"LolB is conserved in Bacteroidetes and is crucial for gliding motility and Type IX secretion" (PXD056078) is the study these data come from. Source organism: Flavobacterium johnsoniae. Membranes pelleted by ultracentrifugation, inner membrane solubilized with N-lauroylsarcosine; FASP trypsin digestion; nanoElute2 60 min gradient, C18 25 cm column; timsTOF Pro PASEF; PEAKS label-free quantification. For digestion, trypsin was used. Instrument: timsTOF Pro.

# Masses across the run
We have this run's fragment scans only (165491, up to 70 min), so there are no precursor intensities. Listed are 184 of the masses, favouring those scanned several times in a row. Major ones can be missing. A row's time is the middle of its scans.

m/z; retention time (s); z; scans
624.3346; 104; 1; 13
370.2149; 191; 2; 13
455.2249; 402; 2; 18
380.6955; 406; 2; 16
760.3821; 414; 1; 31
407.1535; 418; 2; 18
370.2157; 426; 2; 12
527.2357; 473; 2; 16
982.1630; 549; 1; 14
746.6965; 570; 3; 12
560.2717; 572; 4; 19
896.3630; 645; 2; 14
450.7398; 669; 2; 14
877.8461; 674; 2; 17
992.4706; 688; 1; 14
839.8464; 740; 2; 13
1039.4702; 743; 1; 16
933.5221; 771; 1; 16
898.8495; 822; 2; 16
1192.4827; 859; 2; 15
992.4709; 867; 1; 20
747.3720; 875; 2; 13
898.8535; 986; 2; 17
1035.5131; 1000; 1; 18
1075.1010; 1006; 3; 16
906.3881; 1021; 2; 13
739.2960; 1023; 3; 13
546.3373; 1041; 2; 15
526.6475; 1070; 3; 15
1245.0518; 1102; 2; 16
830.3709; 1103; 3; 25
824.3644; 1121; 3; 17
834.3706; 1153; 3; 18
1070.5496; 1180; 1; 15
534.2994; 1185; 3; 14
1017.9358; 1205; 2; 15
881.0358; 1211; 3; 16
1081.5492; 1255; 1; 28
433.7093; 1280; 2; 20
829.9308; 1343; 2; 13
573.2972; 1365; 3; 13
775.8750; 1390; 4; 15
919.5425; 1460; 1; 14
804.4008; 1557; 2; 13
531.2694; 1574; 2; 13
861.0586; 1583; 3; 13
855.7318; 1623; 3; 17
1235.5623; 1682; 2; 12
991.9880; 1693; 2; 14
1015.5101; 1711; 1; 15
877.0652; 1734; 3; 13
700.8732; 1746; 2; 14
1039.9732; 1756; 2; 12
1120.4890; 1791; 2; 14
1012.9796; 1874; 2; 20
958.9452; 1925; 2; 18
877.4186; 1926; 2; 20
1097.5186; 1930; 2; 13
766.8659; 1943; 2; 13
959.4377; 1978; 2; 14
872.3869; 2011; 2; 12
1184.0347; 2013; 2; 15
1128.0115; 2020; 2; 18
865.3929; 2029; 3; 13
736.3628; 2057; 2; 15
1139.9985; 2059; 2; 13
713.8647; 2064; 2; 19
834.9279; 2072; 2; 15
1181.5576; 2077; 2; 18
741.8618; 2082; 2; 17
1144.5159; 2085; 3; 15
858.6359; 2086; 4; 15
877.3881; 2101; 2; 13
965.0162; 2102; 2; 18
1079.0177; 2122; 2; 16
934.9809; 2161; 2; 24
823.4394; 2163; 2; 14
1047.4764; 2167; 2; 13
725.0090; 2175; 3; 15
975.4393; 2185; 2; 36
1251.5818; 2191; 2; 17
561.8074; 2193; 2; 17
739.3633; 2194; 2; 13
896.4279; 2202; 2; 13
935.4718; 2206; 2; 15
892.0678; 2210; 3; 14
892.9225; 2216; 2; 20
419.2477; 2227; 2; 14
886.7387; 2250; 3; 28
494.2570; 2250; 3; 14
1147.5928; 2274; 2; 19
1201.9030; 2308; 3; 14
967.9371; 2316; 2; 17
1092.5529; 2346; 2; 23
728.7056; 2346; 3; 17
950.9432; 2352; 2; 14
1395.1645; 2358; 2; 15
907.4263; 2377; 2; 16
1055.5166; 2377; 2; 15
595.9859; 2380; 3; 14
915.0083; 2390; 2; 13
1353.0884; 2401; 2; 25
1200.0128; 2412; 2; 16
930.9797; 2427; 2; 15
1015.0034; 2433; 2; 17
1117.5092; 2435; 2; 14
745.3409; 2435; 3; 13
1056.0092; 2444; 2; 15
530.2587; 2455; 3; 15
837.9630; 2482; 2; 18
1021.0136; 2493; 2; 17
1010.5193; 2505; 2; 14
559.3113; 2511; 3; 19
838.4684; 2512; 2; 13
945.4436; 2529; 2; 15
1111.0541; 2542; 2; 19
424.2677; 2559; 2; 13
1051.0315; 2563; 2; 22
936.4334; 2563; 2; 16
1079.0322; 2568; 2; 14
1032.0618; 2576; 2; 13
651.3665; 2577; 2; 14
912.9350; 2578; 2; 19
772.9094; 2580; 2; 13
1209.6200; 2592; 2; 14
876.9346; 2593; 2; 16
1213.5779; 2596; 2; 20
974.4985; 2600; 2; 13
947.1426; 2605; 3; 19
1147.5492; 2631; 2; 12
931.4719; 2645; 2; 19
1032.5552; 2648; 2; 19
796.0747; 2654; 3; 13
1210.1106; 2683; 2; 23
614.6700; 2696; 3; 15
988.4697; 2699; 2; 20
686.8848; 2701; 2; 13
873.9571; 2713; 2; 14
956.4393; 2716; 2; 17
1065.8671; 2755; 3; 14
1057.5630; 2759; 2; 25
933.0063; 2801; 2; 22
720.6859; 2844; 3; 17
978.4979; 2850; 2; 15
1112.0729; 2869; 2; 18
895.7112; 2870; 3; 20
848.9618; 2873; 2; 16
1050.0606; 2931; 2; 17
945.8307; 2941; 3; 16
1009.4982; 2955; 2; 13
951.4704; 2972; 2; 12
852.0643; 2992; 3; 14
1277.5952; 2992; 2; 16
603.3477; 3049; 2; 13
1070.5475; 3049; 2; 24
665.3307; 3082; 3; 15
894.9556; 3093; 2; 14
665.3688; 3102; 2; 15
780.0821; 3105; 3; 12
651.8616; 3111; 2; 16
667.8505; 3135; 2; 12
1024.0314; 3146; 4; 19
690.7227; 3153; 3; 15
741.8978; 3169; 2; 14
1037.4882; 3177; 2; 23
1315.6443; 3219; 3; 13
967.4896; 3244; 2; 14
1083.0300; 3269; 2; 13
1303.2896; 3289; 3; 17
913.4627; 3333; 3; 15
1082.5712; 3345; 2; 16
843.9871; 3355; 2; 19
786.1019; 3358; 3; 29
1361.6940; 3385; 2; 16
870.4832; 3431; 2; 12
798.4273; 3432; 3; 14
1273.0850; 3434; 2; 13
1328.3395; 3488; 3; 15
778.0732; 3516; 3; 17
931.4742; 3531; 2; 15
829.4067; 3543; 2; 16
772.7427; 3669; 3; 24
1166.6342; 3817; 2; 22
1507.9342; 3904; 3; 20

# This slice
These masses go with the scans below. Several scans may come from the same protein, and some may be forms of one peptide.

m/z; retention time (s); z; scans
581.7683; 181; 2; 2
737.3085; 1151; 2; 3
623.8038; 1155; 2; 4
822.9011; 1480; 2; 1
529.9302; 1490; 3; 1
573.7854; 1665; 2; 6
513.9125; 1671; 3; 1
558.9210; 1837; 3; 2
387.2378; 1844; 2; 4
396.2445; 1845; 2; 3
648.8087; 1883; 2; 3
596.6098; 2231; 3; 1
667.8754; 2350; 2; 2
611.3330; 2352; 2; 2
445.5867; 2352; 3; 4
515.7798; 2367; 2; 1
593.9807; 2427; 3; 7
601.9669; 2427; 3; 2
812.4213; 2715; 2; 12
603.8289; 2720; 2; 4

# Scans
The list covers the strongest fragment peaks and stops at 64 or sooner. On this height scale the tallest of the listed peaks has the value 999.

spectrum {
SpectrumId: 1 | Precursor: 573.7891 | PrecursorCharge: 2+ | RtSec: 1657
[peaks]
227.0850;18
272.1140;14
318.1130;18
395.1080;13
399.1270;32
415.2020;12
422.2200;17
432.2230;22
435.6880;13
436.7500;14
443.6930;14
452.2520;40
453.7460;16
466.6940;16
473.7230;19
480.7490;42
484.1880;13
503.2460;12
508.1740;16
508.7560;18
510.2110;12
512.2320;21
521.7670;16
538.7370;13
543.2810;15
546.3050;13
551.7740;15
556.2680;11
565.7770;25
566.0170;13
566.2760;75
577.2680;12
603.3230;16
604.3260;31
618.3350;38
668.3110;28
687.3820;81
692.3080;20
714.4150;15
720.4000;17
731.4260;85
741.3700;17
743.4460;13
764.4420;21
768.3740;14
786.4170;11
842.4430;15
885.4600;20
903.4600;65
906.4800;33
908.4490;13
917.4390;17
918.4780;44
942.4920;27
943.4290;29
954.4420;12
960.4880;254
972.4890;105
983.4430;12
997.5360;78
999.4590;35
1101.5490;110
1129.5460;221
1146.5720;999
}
Annotation:
- y4, 618.3350
- y5 +I, 731.4260
- y7 +GD, 903.4600
- y8 +G, 960.4880
- y8²⁺, 480.7490
- y7-H2O, 885.4600
- y8-H2O, 942.4920
- b6-NH3, 668.3110
- b8-NH3, 983.4430
- parent, 1146.5720
Top candidate: WGGDIRWEK (confidence 99%)

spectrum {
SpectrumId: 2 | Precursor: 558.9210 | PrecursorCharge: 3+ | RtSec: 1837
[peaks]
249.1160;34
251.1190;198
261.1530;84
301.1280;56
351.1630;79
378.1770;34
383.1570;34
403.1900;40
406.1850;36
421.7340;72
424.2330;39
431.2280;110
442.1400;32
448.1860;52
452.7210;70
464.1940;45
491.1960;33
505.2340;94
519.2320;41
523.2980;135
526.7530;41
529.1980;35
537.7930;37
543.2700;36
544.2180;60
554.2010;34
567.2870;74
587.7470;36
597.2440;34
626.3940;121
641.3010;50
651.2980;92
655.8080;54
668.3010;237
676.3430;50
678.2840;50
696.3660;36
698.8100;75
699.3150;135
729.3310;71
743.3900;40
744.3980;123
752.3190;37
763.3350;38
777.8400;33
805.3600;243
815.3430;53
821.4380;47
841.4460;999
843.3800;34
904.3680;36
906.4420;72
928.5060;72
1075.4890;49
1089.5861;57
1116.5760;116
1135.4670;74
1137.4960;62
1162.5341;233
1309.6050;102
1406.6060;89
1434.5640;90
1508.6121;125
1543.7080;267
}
Annotation:
- y4, 505.2340
- y5 +Y, 668.3010
- y6 +H, 805.3600
- y6²⁺, 403.1900
- y7²⁺ +V, 452.7210
- y9 +GN, 1075.4890
- y10 +S, 1162.5341
- y11 +F, 1309.6050
- y12²⁺ +S, 698.8100
- y13 +F, 1543.7080
- y13-H2O²⁺, 763.3350
- a2, 251.1190
- int. HYQD, 544.2180
Top candidate: MFSFSGNVHYQDSR (confidence 99%)

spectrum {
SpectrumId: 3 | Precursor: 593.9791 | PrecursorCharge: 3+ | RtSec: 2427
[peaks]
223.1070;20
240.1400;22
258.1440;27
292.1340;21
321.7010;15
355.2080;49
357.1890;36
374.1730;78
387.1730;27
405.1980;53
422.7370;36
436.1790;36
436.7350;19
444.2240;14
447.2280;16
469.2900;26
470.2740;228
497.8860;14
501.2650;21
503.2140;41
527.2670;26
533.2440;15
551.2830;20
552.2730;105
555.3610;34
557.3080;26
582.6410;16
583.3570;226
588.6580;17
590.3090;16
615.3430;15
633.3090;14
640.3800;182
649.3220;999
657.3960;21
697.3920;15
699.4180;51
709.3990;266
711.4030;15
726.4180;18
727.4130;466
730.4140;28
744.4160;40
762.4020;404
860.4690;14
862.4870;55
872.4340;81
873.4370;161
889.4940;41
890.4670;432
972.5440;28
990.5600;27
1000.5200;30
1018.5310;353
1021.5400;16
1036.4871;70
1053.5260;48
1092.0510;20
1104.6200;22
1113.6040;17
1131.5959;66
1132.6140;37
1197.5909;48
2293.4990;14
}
Annotation:
- y3 +EEK, 405.1980
- y4 +F, 552.2730
- y5 +P, 649.3220
- y6 +L, 762.4020
- y8 +YQ, 1053.5260
- y8²⁺, 527.2670
- y10 +GS, 1197.5909
- b3 +RAE, 357.1890
- b4 +L, 470.2740
- b5 +I, 583.3570
- b6 +G, 640.3800
- b7 +S, 727.4130
- b8 +Y, 890.4670
- b9 +Q, 1018.5310
- y2-H2O, 258.1440
- y8-NH3, 1036.4871
- b7-H2O, 709.3990
- b7-H2O²⁺, 355.2080
- b8-NH3, 873.4370
- b8-H2O²⁺, 436.7350
- b9-H2O, 1000.5200
- b9-NH3²⁺, 501.2650
- b10-H2O, 1113.6040
- b10-H2O²⁺, 557.3080
- a5, 555.3610
- a7, 699.4180
- int. PFE, 374.1730
- int. PFEE, 503.2140
Top candidate: RAELIGSYQLPFEEK (confidence 99%)

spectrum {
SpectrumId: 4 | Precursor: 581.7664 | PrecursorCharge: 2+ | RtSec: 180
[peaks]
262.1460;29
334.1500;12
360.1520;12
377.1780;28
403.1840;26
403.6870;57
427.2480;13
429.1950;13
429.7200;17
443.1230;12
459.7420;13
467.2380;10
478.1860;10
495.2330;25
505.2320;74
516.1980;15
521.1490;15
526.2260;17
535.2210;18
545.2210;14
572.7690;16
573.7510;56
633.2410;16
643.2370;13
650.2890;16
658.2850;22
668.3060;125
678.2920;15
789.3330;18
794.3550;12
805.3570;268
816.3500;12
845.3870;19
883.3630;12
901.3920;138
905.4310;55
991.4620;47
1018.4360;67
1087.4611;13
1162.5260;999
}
Compared with scan 2, this peptide measures about 512.22 Da lighter. Recurring here: scan 2's y4, y5, y6 and y6²⁺.
Annotation:
- y2 +SR, 262.1460
- y3 +D, 377.1780
- y4 +Q, 505.2320
- y5 +Y, 668.3060
- y6 +H, 805.3570
- y6²⁺, 403.1840
- b5, 495.2330
- b6 +Y, 658.2850
- b8 +QD, 901.3920
- y3-NH3, 360.1520
- y5-H2O, 650.2890
- b8-H2O, 883.3630
- a5, 467.2380
- parent-H2O²⁺, 572.7690
- parent, 1162.5260
Top candidate: SGNVHYQDSR (confidence 99%)

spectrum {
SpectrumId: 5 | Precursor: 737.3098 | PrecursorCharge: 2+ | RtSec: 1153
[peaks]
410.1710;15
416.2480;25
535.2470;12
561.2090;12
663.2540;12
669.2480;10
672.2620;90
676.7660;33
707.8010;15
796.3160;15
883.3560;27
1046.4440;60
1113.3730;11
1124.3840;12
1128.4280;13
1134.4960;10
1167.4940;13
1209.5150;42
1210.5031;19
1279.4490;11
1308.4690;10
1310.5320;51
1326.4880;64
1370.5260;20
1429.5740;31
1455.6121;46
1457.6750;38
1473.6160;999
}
Annotation:
- y4, 416.2480
- y9, 1046.4440
- y10 +Y, 1209.5150
- y11 +T, 1310.5320
- b3-H2O, 410.1710
- parent, 1473.6160
Top candidate: YTYYDDNTPATK with a sodium ion in place of a proton (+21.982 Da) (unlocalised) (confidence 40%)

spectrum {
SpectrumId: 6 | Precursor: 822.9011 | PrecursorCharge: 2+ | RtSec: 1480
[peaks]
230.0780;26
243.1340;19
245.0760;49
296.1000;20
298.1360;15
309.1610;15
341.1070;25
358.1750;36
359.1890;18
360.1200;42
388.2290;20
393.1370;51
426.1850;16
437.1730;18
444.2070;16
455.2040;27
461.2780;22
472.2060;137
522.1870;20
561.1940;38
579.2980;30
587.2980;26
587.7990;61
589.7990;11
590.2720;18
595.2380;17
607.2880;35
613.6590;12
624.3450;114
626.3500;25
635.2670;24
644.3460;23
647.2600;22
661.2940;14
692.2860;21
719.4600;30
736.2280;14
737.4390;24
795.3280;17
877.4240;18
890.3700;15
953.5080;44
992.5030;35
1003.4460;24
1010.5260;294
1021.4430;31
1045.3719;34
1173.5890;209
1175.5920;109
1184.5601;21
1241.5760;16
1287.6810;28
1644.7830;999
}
Annotation:
- y3 +TK(+57.02)R, 461.2780
- y4 +Y, 624.3450
- y5 +I, 737.4390
- y7 +ES, 953.5080
- y8 +G, 1010.5260
- y9 +Y, 1173.5890
- y9²⁺, 587.2980
- b3 +GGD, 230.0780
- b5 +EI, 472.2060
- b6 +Y, 635.2670
- b7 +G, 692.2860
- b10 +ESI, 1021.4430
- y8-H2O, 992.5030
- b4-H2O, 341.1070
- b9-H2O, 890.3700
- b10-H2O, 1003.4460
- a5, 444.2070
- parent, 1644.7830
Top candidate: GGDEIYGESIYTK(+57.02)R (confidence 70%)

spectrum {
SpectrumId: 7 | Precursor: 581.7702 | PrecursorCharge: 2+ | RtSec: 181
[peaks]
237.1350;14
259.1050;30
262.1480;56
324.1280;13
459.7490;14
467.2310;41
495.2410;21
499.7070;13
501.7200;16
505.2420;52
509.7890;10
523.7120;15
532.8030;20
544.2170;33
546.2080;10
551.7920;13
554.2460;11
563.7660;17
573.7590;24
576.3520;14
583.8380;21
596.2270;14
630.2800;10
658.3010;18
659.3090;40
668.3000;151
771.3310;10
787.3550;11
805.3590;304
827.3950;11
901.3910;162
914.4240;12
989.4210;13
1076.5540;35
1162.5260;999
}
The same precursor as scan 4 and at about the same time. The peaks in common include that scan's b5, b6, b8, y2, y4, y5 and y6.
Annotation:
- y2 +SR, 262.1480
- y4 +QD, 505.2420
- y5 +Y, 668.3000
- y6 +H, 805.3590
- b3 +SGN, 259.1050
- b5 +VH, 495.2410
- b6 +Y, 658.3010
- b8 +QD, 901.3910
- y6-H2O, 787.3550
- parent, 1162.5260
- int. HYQD, 544.2170
Top candidate: SGNVHYQDSR (confidence 99%)

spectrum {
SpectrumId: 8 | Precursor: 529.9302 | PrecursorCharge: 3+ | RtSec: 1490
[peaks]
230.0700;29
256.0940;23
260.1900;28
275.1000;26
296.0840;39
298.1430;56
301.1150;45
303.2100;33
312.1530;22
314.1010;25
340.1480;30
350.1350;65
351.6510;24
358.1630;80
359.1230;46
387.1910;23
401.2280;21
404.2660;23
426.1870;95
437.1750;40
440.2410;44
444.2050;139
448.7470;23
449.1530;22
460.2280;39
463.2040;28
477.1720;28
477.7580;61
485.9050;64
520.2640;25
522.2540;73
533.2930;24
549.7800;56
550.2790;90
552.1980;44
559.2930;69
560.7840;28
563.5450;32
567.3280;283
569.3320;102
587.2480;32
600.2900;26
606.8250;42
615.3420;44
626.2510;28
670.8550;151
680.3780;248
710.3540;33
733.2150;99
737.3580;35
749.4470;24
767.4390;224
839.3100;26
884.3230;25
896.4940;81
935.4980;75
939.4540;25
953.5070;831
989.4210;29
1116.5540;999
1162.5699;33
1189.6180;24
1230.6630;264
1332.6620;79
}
Annotation:
- y2 +KR, 303.2100
- y3 +T, 404.2660
- y4 +Y, 567.3280
- y6 +SI, 767.4390
- y7 +E, 896.4940
- y7²⁺, 448.7470
- y8 +G, 953.5070
- y9 +Y, 1116.5540
- y10²⁺ +I, 615.3420
- y12²⁺ +DE, 737.3580
- b4, 359.1230
- y8-H2O, 935.4980
- y9-H2O²⁺, 549.7800
- y9-NH3²⁺, 550.2790
- y10-NH3²⁺, 606.8250
- y11-H2O²⁺, 670.8550
- int. YGE, 350.1350
- int. DEI, 358.1630
- int. GESI, 387.1910
Top candidate: GGDEIYGESIYTKR (confidence 99%)

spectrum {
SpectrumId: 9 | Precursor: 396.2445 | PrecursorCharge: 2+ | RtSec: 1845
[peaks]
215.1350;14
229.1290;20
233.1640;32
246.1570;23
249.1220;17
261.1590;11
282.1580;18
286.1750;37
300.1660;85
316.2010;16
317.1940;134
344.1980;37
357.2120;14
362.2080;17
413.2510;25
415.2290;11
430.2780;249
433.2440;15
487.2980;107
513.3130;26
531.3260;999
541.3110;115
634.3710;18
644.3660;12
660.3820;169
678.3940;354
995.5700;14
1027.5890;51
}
Annotation:
- y2 +AR, 246.1570
- y3 +A, 317.1940
- y4 +I, 430.2780
- y5 +T, 531.3260
- y6 +F, 678.3940
- b2 +LF, 261.1590
- b3 +T, 362.2080
- y2-NH3, 229.1290
- y3-NH3, 300.1660
- y4-NH3, 413.2510
- y5-H2O, 513.3130
- y6-H2O, 660.3820
- b3-H2O, 344.1980
- a2, 233.1640
- int. FT, 249.1220
- int. TIA, 286.1750
- int. TIAA, 357.2120
- int. FTIA, 433.2440
Top candidate: LFTIAAR (confidence 99%)

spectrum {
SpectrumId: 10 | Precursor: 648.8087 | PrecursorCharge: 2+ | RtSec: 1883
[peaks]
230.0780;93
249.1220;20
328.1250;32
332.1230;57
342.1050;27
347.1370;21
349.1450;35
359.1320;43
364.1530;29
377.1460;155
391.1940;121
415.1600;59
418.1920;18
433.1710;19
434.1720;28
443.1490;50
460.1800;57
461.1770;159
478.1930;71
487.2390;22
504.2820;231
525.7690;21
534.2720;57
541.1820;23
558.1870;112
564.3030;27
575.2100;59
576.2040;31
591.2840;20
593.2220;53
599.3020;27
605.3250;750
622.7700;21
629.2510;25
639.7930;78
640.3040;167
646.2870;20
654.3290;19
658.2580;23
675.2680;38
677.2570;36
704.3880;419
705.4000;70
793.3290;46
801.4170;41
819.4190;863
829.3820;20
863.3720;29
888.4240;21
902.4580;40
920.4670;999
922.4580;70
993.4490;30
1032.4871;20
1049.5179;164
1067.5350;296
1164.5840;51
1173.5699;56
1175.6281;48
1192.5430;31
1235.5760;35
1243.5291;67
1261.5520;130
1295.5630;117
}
Annotation:
- y3 +SER, 391.1940
- y4 +L, 504.2820
- y5 +T, 605.3250
- y6 +V, 704.3880
- y7 +D, 819.4190
- y8 +T, 920.4670
- y9 +F, 1067.5350
- y9²⁺, 534.2720
- b2 +DN, 230.0780
- b3 +F, 377.1460
- b4 +T, 478.1930
- b5 +D, 593.2220
- b7 +VT, 793.3290
- b9 +LS, 993.4490
- y7-H2O, 801.4170
- y8-H2O, 902.4580
- y9-H2O, 1049.5179
- b3-H2O, 359.1320
- b4-H2O, 460.1800
- b5-H2O, 575.2100
- b6-NH3, 675.2680
- int. FT, 249.1220
- int. FTD, 364.1530
Top candidate: DNFTDVTLSER (confidence 99%)

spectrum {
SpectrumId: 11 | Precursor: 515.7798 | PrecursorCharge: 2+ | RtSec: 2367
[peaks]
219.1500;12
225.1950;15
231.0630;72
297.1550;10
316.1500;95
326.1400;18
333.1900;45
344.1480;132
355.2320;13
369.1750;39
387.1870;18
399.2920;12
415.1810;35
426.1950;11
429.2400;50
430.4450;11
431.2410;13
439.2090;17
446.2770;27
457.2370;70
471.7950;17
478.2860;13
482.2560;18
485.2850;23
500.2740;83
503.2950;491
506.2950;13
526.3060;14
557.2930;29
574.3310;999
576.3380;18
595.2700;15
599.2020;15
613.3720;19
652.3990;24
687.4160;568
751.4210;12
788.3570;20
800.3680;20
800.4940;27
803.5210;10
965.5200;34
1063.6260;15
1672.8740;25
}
Annotation:
- y3 +ASR, 333.1900
- y4 +I, 446.2770
- y5 +G, 503.2950
- y6 +A, 574.3310
- y7 +L, 687.4160
- y8 +L, 800.4940
- b2 +N(+0.98)D, 231.0630
- b3 +L, 344.1480
- b4 +L, 457.2370
- y4-NH3, 429.2400
- y5-H2O, 485.2850
- b3-H2O, 326.1400
- a3, 316.1500
Top candidate: N(+0.98)DLLAGIASR (confidence 98%)

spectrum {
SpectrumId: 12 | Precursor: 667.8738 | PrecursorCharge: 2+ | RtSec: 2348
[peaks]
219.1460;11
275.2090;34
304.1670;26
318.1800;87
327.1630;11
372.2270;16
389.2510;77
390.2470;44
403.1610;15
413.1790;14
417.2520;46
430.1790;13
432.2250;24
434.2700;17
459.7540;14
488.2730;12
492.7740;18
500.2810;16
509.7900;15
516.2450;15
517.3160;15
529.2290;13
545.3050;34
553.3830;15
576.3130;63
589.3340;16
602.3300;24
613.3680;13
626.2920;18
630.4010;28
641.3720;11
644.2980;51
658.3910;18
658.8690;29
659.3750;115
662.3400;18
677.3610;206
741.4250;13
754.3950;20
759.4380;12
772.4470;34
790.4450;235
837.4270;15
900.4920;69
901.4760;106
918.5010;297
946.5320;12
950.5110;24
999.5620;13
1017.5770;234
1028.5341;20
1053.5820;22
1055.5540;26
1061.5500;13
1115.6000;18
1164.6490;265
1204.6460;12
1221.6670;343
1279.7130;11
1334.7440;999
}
Annotation:
- y2 +KK, 275.2090
- y4 +WD, 576.3130
- y5 +T, 677.3610
- y6 +L, 790.4450
- y7 +Q, 918.5010
- y7²⁺, 459.7540
- y8 +V, 1017.5770
- y9 +F, 1164.6490
- y10 +G, 1221.6670
- b3 +IGF, 318.1800
- b4 +V, 417.2520
- b5 +Q, 545.3050
- b6 +L, 658.3910
- b7 +T, 759.4380
- y3-H2O, 372.2270
- y6-H2O, 772.4470
- y7-H2O, 900.4920
- y7-NH3, 901.4760
- y8-H2O, 999.5620
- y8-H2O²⁺, 500.2810
- y10-NH3, 1204.6460
- y10-H2O²⁺, 602.3300
- b6-NH3, 641.3720
- b7-H2O, 741.4250
- a4, 389.2510
- a5, 517.3160
- a6, 630.4010
- parent-H2O²⁺, 658.8690
- parent, 1334.7440
- int. GFV, 304.1670
- int. TWD, 403.1610
- int. GFVQ, 432.2250
- int. LTWD, 516.2450
Top candidate: IGFVQLTWDKK (confidence 99%)

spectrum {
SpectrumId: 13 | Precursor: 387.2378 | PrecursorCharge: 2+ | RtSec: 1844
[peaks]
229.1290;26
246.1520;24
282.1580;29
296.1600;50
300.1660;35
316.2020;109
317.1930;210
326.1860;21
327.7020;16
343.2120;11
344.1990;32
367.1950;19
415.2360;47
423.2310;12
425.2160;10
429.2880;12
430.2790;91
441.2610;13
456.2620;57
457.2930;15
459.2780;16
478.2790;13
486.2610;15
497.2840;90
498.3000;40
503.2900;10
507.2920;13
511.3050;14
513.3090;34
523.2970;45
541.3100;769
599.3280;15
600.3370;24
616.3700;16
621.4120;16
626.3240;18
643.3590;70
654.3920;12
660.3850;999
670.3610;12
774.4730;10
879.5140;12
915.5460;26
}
Compared with scan 9, this peptide measures about 18.01 Da lighter. Recurring here: scan 9's y2, y3 and y4. Shifted by that mass: that scan's b3 to 344.1990, y5 to 513.3090, y6 to 660.3850.
Annotation:
- y2 +AR, 246.1520
- y3 +A, 317.1930
- y4 +I, 430.2790
- y5 +T(-18.01), 513.3090
- y6 +F, 660.3850
- b3 +LFT(-18.01), 344.1990
- y2-NH3, 229.1290
- y3-NH3, 300.1660
- y6-NH3, 643.3590
- b3-H2O, 326.1860
- a3, 316.2020
- int. FT(-18.01)IA, 415.2360
Top candidate: LFT(-18.01)IAAR (confidence 90%)

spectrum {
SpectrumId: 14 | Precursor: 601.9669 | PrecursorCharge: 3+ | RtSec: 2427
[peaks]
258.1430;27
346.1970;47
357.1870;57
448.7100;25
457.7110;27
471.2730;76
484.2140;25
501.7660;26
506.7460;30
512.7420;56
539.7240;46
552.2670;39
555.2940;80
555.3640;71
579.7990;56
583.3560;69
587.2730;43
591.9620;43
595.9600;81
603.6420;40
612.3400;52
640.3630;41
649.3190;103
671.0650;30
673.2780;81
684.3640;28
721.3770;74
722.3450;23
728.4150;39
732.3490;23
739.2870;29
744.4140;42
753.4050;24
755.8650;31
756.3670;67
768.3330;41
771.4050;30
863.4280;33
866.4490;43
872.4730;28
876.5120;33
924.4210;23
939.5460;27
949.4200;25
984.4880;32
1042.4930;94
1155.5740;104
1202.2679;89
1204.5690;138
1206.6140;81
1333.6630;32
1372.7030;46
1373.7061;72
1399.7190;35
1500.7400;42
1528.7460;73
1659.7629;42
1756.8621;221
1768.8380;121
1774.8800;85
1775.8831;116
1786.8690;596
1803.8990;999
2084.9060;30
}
Annotation: no ion series assigned
Top candidate: unidentified

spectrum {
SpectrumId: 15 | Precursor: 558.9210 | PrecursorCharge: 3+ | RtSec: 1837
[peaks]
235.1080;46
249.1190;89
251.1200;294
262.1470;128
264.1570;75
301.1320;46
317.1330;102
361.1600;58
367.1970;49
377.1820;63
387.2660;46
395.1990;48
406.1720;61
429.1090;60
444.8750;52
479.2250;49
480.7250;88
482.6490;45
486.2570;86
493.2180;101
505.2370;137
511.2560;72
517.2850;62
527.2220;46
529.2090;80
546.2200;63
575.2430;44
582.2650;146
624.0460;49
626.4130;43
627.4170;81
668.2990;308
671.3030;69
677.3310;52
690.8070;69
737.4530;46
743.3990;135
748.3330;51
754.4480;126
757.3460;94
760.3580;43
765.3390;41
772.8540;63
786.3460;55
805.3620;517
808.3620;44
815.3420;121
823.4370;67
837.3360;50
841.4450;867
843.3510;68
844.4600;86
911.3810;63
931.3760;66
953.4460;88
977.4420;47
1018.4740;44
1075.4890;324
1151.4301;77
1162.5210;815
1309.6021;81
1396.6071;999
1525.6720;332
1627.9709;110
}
Same precursor as scan 2 and at about the same time. The peaks in common include that scan's y4, y5, y6, y9, y10 and y11.
Annotation:
- y2 +SR, 262.1470
- y3 +D, 377.1820
- y4 +Q, 505.2370
- y5 +Y, 668.2990
- y6 +H, 805.3620
- y8 +NV, 1018.4740
- y9 +G, 1075.4890
- y10 +S, 1162.5210
- y11 +F, 1309.6021
- y12 +S, 1396.6071
- y13-H2O, 1525.6720
- a2, 251.1200
- int. FS, 235.1080
- int. HY, 301.1320
- int. FSGN, 406.1720
Top candidate: MFSFSGNVHYQDSR (confidence 99%)

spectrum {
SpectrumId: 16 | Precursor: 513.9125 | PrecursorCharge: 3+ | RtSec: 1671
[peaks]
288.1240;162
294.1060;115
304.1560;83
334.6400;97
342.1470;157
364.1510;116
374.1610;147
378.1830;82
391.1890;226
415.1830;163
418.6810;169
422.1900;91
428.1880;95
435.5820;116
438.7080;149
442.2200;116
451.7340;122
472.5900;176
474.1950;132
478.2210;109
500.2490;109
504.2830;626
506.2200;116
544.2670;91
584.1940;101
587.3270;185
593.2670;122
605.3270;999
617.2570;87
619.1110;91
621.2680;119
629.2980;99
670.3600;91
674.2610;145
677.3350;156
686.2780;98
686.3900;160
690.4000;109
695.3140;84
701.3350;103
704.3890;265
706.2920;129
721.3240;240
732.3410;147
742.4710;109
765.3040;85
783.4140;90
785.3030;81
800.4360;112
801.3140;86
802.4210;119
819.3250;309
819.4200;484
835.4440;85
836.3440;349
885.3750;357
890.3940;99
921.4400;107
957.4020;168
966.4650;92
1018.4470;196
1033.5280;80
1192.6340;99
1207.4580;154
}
Against scan 10, this peptide measures about 243.11 Da heavier. The peaks in common include scan 10's y3, y4, y5, y6 and y7. Shifted by that mass: scan 10's b5 to 836.3440 (b7 here).
Annotation:
- y2 +ER, 304.1560
- y3 +S, 391.1890
- y4 +L, 504.2830
- y5 +T, 605.3270
- y6 +V, 704.3890
- y7 +D, 819.4200
- b6, 721.3240
- b7 +D, 836.3440
- b7²⁺, 418.6810
- y3-NH3, 374.1610
- y6-H2O, 686.3900
- y8-H2O²⁺, 451.7340
- b7-NH3, 819.3250
- b9-H2O, 1018.4470
- int. FTD, 364.1510
Top candidate: DKDNFTDVTLSER (confidence 99%)

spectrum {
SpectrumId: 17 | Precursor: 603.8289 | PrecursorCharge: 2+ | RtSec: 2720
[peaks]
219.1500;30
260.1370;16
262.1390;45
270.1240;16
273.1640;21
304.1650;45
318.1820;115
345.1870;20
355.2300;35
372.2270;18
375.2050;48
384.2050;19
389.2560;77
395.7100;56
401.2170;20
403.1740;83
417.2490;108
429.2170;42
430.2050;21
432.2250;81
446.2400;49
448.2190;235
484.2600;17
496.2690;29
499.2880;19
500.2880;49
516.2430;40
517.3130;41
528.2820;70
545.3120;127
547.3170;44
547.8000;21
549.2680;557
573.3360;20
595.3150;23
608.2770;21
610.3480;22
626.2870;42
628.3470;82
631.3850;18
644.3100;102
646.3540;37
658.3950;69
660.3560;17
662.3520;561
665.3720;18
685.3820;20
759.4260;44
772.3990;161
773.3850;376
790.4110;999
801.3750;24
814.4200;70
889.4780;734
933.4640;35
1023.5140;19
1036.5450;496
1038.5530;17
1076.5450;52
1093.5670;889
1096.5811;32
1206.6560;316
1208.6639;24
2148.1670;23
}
Relative to scan 12, this peptide measures about 128.09 Da lighter. Recurring here: scan 12's b3, b4, b5 and b6. Moved by the same mass, divided by the ion's charge: scan 12's y4 to 448.2190 (y3 here), y5 to 549.2680 (y4 here), y6 to 662.3520 (y5 here), y7 to 790.4110 (y6 here), y7²⁺ to 395.7100 (y6²⁺ here).
Annotation:
- y2 +DK, 262.1390
- y3 +W, 448.2190
- y4 +T, 549.2680
- y5 +L, 662.3520
- y6 +Q, 790.4110
- y6²⁺, 395.7100
- y7 +V, 889.4780
- y8 +F, 1036.5450
- y9 +G, 1093.5670
- b3 +IGF, 318.1820
- b4 +V, 417.2490
- b5 +Q, 545.3120
- b6 +L, 658.3950
- y3-H2O, 430.2050
- y6-H2O, 772.3990
- y6-NH3, 773.3850
- y9-NH3, 1076.5450
- b5-NH3, 528.2820
- a4, 389.2560
- a5, 517.3130
- parent-NH3²⁺, 595.3150
- parent, 1206.6560
- int. GFV, 304.1650
- int. FVQ, 375.2050
- int. LTW, 401.2170
- int. GFVQ, 432.2250
- int. LTWD, 516.2430
Top candidate: IGFVQLTWDK (confidence 99%)

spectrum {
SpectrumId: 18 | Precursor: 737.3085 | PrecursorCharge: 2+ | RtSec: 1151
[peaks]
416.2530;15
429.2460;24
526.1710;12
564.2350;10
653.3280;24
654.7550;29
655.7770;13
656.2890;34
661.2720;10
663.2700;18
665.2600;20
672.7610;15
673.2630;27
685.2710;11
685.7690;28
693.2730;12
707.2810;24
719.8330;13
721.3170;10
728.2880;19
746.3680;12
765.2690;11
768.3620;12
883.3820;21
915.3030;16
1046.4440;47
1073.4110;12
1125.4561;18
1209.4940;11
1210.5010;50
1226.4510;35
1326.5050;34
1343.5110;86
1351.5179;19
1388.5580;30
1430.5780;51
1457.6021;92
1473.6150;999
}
Annotation:
- y4, 416.2530
- y7 +D(+21.98)NT, 768.3620
- y8 +D, 883.3820
- y9 +Y, 1046.4440
- y10 +Y, 1209.4940
- y11²⁺ +T, 655.7770
- b10, 1226.4510
- parent, 1473.6150
Top candidate: YTYYDDNTPATK with a sodium ion in place of a proton (+21.982 Da) (unlocalised) (confidence 40%)

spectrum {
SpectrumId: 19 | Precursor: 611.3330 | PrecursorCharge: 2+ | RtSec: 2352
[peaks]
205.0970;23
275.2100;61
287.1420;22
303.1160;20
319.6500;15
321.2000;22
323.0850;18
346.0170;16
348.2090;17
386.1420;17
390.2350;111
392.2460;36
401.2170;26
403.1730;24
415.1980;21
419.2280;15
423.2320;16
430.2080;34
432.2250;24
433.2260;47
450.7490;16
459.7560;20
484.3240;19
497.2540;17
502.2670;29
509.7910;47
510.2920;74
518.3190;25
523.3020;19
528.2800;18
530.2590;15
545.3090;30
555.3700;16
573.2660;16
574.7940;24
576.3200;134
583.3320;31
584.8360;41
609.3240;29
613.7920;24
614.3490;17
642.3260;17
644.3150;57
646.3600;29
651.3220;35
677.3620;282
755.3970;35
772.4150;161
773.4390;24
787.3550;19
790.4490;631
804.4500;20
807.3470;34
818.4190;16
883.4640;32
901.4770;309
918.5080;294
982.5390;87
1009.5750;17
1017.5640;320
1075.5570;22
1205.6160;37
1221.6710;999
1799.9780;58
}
Compared with scan 12, the neutral mass is about 113.08 Da lighter. The peaks in common include that scan's y2, y4, y5, y6, y7, y7²⁺ and y8. Moved by the same mass: scan 12's b3 to 205.0970 (b2 here), b5 to 432.2250 (b4 here), b6 to 545.3090 (b5 here), b7 to 646.3600 (b6 here).
Annotation:
- y2 +KK, 275.2100
- y3 +D, 390.2350
- y4 +W, 576.3200
- y5 +T, 677.3620
- y6 +L, 790.4490
- y7 +Q, 918.5080
- y7²⁺, 459.7560
- y8 +V, 1017.5640
- b2 +GF, 205.0970
- b4 +VQ, 432.2250
- b5 +L, 545.3090
- b6 +T, 646.3600
- b9 +WDK, 1075.5570
- y7-NH3, 901.4770
- y7-H2O²⁺, 450.7490
- b4-NH3, 415.1980
- b5-NH3, 528.2800
- parent, 1221.6710
- int. LTW, 401.2170
- int. WDK, 430.2080
Top candidate: GFVQLTWDKK (confidence 99%)

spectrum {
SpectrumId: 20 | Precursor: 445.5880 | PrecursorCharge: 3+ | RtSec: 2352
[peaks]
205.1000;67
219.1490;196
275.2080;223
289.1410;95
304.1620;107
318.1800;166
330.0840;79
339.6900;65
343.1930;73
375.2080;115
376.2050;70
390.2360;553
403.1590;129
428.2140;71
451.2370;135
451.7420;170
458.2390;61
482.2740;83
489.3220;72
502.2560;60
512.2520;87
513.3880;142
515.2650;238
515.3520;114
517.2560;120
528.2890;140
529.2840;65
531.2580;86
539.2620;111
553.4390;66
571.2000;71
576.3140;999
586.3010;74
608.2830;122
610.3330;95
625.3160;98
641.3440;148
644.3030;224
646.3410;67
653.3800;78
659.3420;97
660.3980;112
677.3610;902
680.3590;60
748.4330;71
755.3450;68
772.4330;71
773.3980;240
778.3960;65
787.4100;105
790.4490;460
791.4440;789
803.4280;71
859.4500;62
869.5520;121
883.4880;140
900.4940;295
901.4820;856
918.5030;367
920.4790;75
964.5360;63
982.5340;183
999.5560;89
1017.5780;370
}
The same neutral mass as scan 12, at another charge and at about the same time. Shared peaks include scan 12's b3, y2, y4, y5, y6, y7 and y8.
Annotation:
- y2 +KK, 275.2080
- y3 +D, 390.2360
- y4 +W, 576.3140
- y5 +T, 677.3610
- y6 +L, 790.4490
- y7 +Q, 918.5030
- y8 +V, 1017.5780
- b3 +IGF, 318.1800
- y5-H2O, 659.3420
- y6-H2O, 772.4330
- y7-H2O, 900.4940
- y7-NH3, 901.4820
- y7-NH3²⁺, 451.2370
- y8-H2O, 999.5560
- b5-NH3, 528.2890
- int. TWD, 403.1590
- int. TWDK, 531.2580
Top candidate: IGFVQLTWDKK (confidence 99%)

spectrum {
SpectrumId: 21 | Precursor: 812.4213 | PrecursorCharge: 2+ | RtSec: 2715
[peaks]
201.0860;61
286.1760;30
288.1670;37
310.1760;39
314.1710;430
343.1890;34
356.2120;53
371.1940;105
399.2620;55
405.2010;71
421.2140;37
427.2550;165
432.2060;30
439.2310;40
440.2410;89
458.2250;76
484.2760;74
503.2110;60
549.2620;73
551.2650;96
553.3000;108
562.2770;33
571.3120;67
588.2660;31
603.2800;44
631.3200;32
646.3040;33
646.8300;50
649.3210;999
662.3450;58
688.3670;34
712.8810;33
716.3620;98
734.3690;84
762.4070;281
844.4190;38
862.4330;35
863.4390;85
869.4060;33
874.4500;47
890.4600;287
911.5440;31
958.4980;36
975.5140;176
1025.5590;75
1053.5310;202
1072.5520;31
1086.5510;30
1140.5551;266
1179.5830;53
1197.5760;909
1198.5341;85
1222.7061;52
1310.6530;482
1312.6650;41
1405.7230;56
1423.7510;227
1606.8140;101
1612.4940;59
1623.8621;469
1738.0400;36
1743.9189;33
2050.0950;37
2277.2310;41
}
Relative to scan 3, this peptide measures about 156.09 Da lighter. Shared peaks include that scan's y3, y5, y6, y8 and y10. Moved by the same mass: that scan's b7 to 571.3120 (b6 here), b8 to 734.3690 (b7 here), b9 to 862.4330 (b8 here).
Annotation:
- y3 +EEK, 405.2010
- y5 +PF, 649.3210
- y6 +L, 762.4070
- y7 +Q, 890.4600
- y8 +Y, 1053.5310
- y9 +S, 1140.5551
- y10 +G, 1197.5760
- y11 +I, 1310.6530
- y12 +L, 1423.7510
- b2 +AE, 201.0860
- b3 +L, 314.1710
- b4 +I, 427.2550
- b5 +G, 484.2760
- b6 +S, 571.3120
- b7 +Y, 734.3690
- b8 +Q, 862.4330
- b9 +L, 975.5140
- b10 +P, 1072.5520
- y5-H2O, 631.3200
- y9-NH3²⁺, 562.2770
- y10-H2O, 1179.5830
- y11-H2O²⁺, 646.8300
- y12-H2O, 1405.7230
- b6-H2O, 553.3000
- b7-H2O, 716.3620
- b8-H2O, 844.4190
- b9-NH3, 958.4980
- a3, 286.1760
- a4, 399.2620
- int. PFEE, 503.2110
Top candidate: AELIGSYQLPFEEK (confidence 99%)

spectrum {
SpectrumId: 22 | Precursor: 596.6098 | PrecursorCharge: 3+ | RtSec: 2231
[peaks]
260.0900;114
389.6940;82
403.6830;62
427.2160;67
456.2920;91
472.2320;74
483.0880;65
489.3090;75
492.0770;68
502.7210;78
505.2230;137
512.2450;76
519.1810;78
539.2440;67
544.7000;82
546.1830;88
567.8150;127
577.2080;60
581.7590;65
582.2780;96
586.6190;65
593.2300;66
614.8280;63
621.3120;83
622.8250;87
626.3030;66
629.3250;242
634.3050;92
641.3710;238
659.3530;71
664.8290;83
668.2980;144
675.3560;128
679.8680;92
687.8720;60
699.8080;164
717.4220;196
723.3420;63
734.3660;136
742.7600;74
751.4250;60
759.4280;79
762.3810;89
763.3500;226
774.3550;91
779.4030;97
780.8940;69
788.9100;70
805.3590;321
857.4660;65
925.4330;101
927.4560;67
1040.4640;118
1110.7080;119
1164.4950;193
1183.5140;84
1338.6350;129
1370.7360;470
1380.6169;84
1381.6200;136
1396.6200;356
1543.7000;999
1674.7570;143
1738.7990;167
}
Against scan 2, the neutral mass is about 113.07 Da heavier. Recurring here: scan 2's y5, y6 and y13.
Annotation:
- y5, 668.2980
- y6 +H, 805.3590
- y10²⁺, 581.7590
- y12 +SF, 1396.6200
- y13 +F, 1543.7000
- y14 +M, 1674.7570
- b5, 626.3030
- y13-H2O²⁺, 763.3500
Top candidate: LMFSFSGNVHYQDSR (confidence 90%)

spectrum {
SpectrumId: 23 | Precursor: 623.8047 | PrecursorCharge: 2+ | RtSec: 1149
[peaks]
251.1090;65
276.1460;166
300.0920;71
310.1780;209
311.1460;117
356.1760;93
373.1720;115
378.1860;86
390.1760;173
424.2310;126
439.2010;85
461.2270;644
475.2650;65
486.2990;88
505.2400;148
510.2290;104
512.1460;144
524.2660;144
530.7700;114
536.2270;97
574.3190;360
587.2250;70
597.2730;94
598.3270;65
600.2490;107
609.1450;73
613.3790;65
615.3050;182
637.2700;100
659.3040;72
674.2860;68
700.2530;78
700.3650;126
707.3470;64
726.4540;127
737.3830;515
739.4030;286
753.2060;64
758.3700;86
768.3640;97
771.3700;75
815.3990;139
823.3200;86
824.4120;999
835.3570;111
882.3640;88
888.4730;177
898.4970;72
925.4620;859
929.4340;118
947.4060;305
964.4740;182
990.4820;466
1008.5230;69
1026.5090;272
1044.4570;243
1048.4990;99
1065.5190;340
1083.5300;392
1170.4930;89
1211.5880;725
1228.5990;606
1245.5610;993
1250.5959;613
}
Annotation:
- y5, 574.3190
- y6 +Y, 737.3830
- y7 +S, 824.4120
- y8 +T, 925.4620
- y9 +T, 1026.5090
- y10 +G, 1083.5300
- y3-NH3, 373.1720
- y9-NH3²⁺, 505.2400
- y10-H2O, 1065.5190
Top candidate: YGTTSYIANQ(+0.98)K (confidence 75%) / YGTTSYIAN(+0.98)QK (confidence 25%)
Same sequence; the site is what is uncertain.

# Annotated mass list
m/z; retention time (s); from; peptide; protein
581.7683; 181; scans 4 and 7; SGNVHYQDSR; TonB-dependent receptor, plug (A5FLE9)
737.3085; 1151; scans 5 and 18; YTYYDDNTPATK with a sodium ion in place of a proton (+21.982 Da); the site is not settled (only a guess); TonB-dependent receptor, plug (A5FLE9), if the peptide is right
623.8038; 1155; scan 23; YGTTSYIANQ(+0.98)K (site uncertain); TonB-dependent receptor, plug (A5FLE9)
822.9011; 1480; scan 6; GGDEIYGESIYTK(+57.02)R (uncertain); TonB-dependent receptor, plug (A5FLE9), if the peptide is right
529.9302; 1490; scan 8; GGDEIYGESIYTKR; TonB-dependent receptor, plug (A5FLE9)
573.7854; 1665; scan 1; WGGDIRWEK; TonB-dependent receptor, plug (A5FLE9)
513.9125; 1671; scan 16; DKDNFTDVTLSER; TonB-dependent receptor, plug (A5FLE9)
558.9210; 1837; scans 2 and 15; MFSFSGNVHYQDSR; TonB-dependent receptor, plug (A5FLE9)
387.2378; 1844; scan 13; LFT(-18.01)IAAR; TonB-dependent receptor, plug (A5FLE9)
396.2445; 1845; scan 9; LFTIAAR; TonB-dependent receptor, plug (A5FLE9)
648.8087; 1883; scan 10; DNFTDVTLSER; TonB-dependent receptor, plug (A5FLE9)
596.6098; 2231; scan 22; LMFSFSGNVHYQDSR; TonB-dependent receptor, plug (A5FLE9)
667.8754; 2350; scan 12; IGFVQLTWDKK; TonB-dependent receptor, plug (A5FLE9)
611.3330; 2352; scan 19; GFVQLTWDKK; TonB-dependent receptor, plug (A5FLE9)
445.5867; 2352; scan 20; IGFVQLTWDKK; TonB-dependent receptor, plug (A5FLE9)
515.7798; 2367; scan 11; N(+0.98)DLLAGIASR; TonB-dependent receptor, plug (A5FLE9)
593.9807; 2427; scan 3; RAELIGSYQLPFEEK; TonB-dependent receptor, plug (A5FLE9)
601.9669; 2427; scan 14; no label; -
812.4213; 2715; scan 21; AELIGSYQLPFEEK; TonB-dependent receptor, plug (A5FLE9)
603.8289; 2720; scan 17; IGFVQLTWDK; TonB-dependent receptor, plug (A5FLE9)

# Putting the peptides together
- Scans 1, 2, 3, 4, 7, 8, 9, 10, 11, 12, 13, 15, 16, 17, 19, 20, 21, 22 and 23: 15 peptides of TonB-dependent receptor, plug (Fjoh_0928, A5FLE9). These scans cover residues 279-291, 307-313, 320-328, 332-396 and 400-409 of its 750 residues. Scans 5, 6 and 18 may belong here too.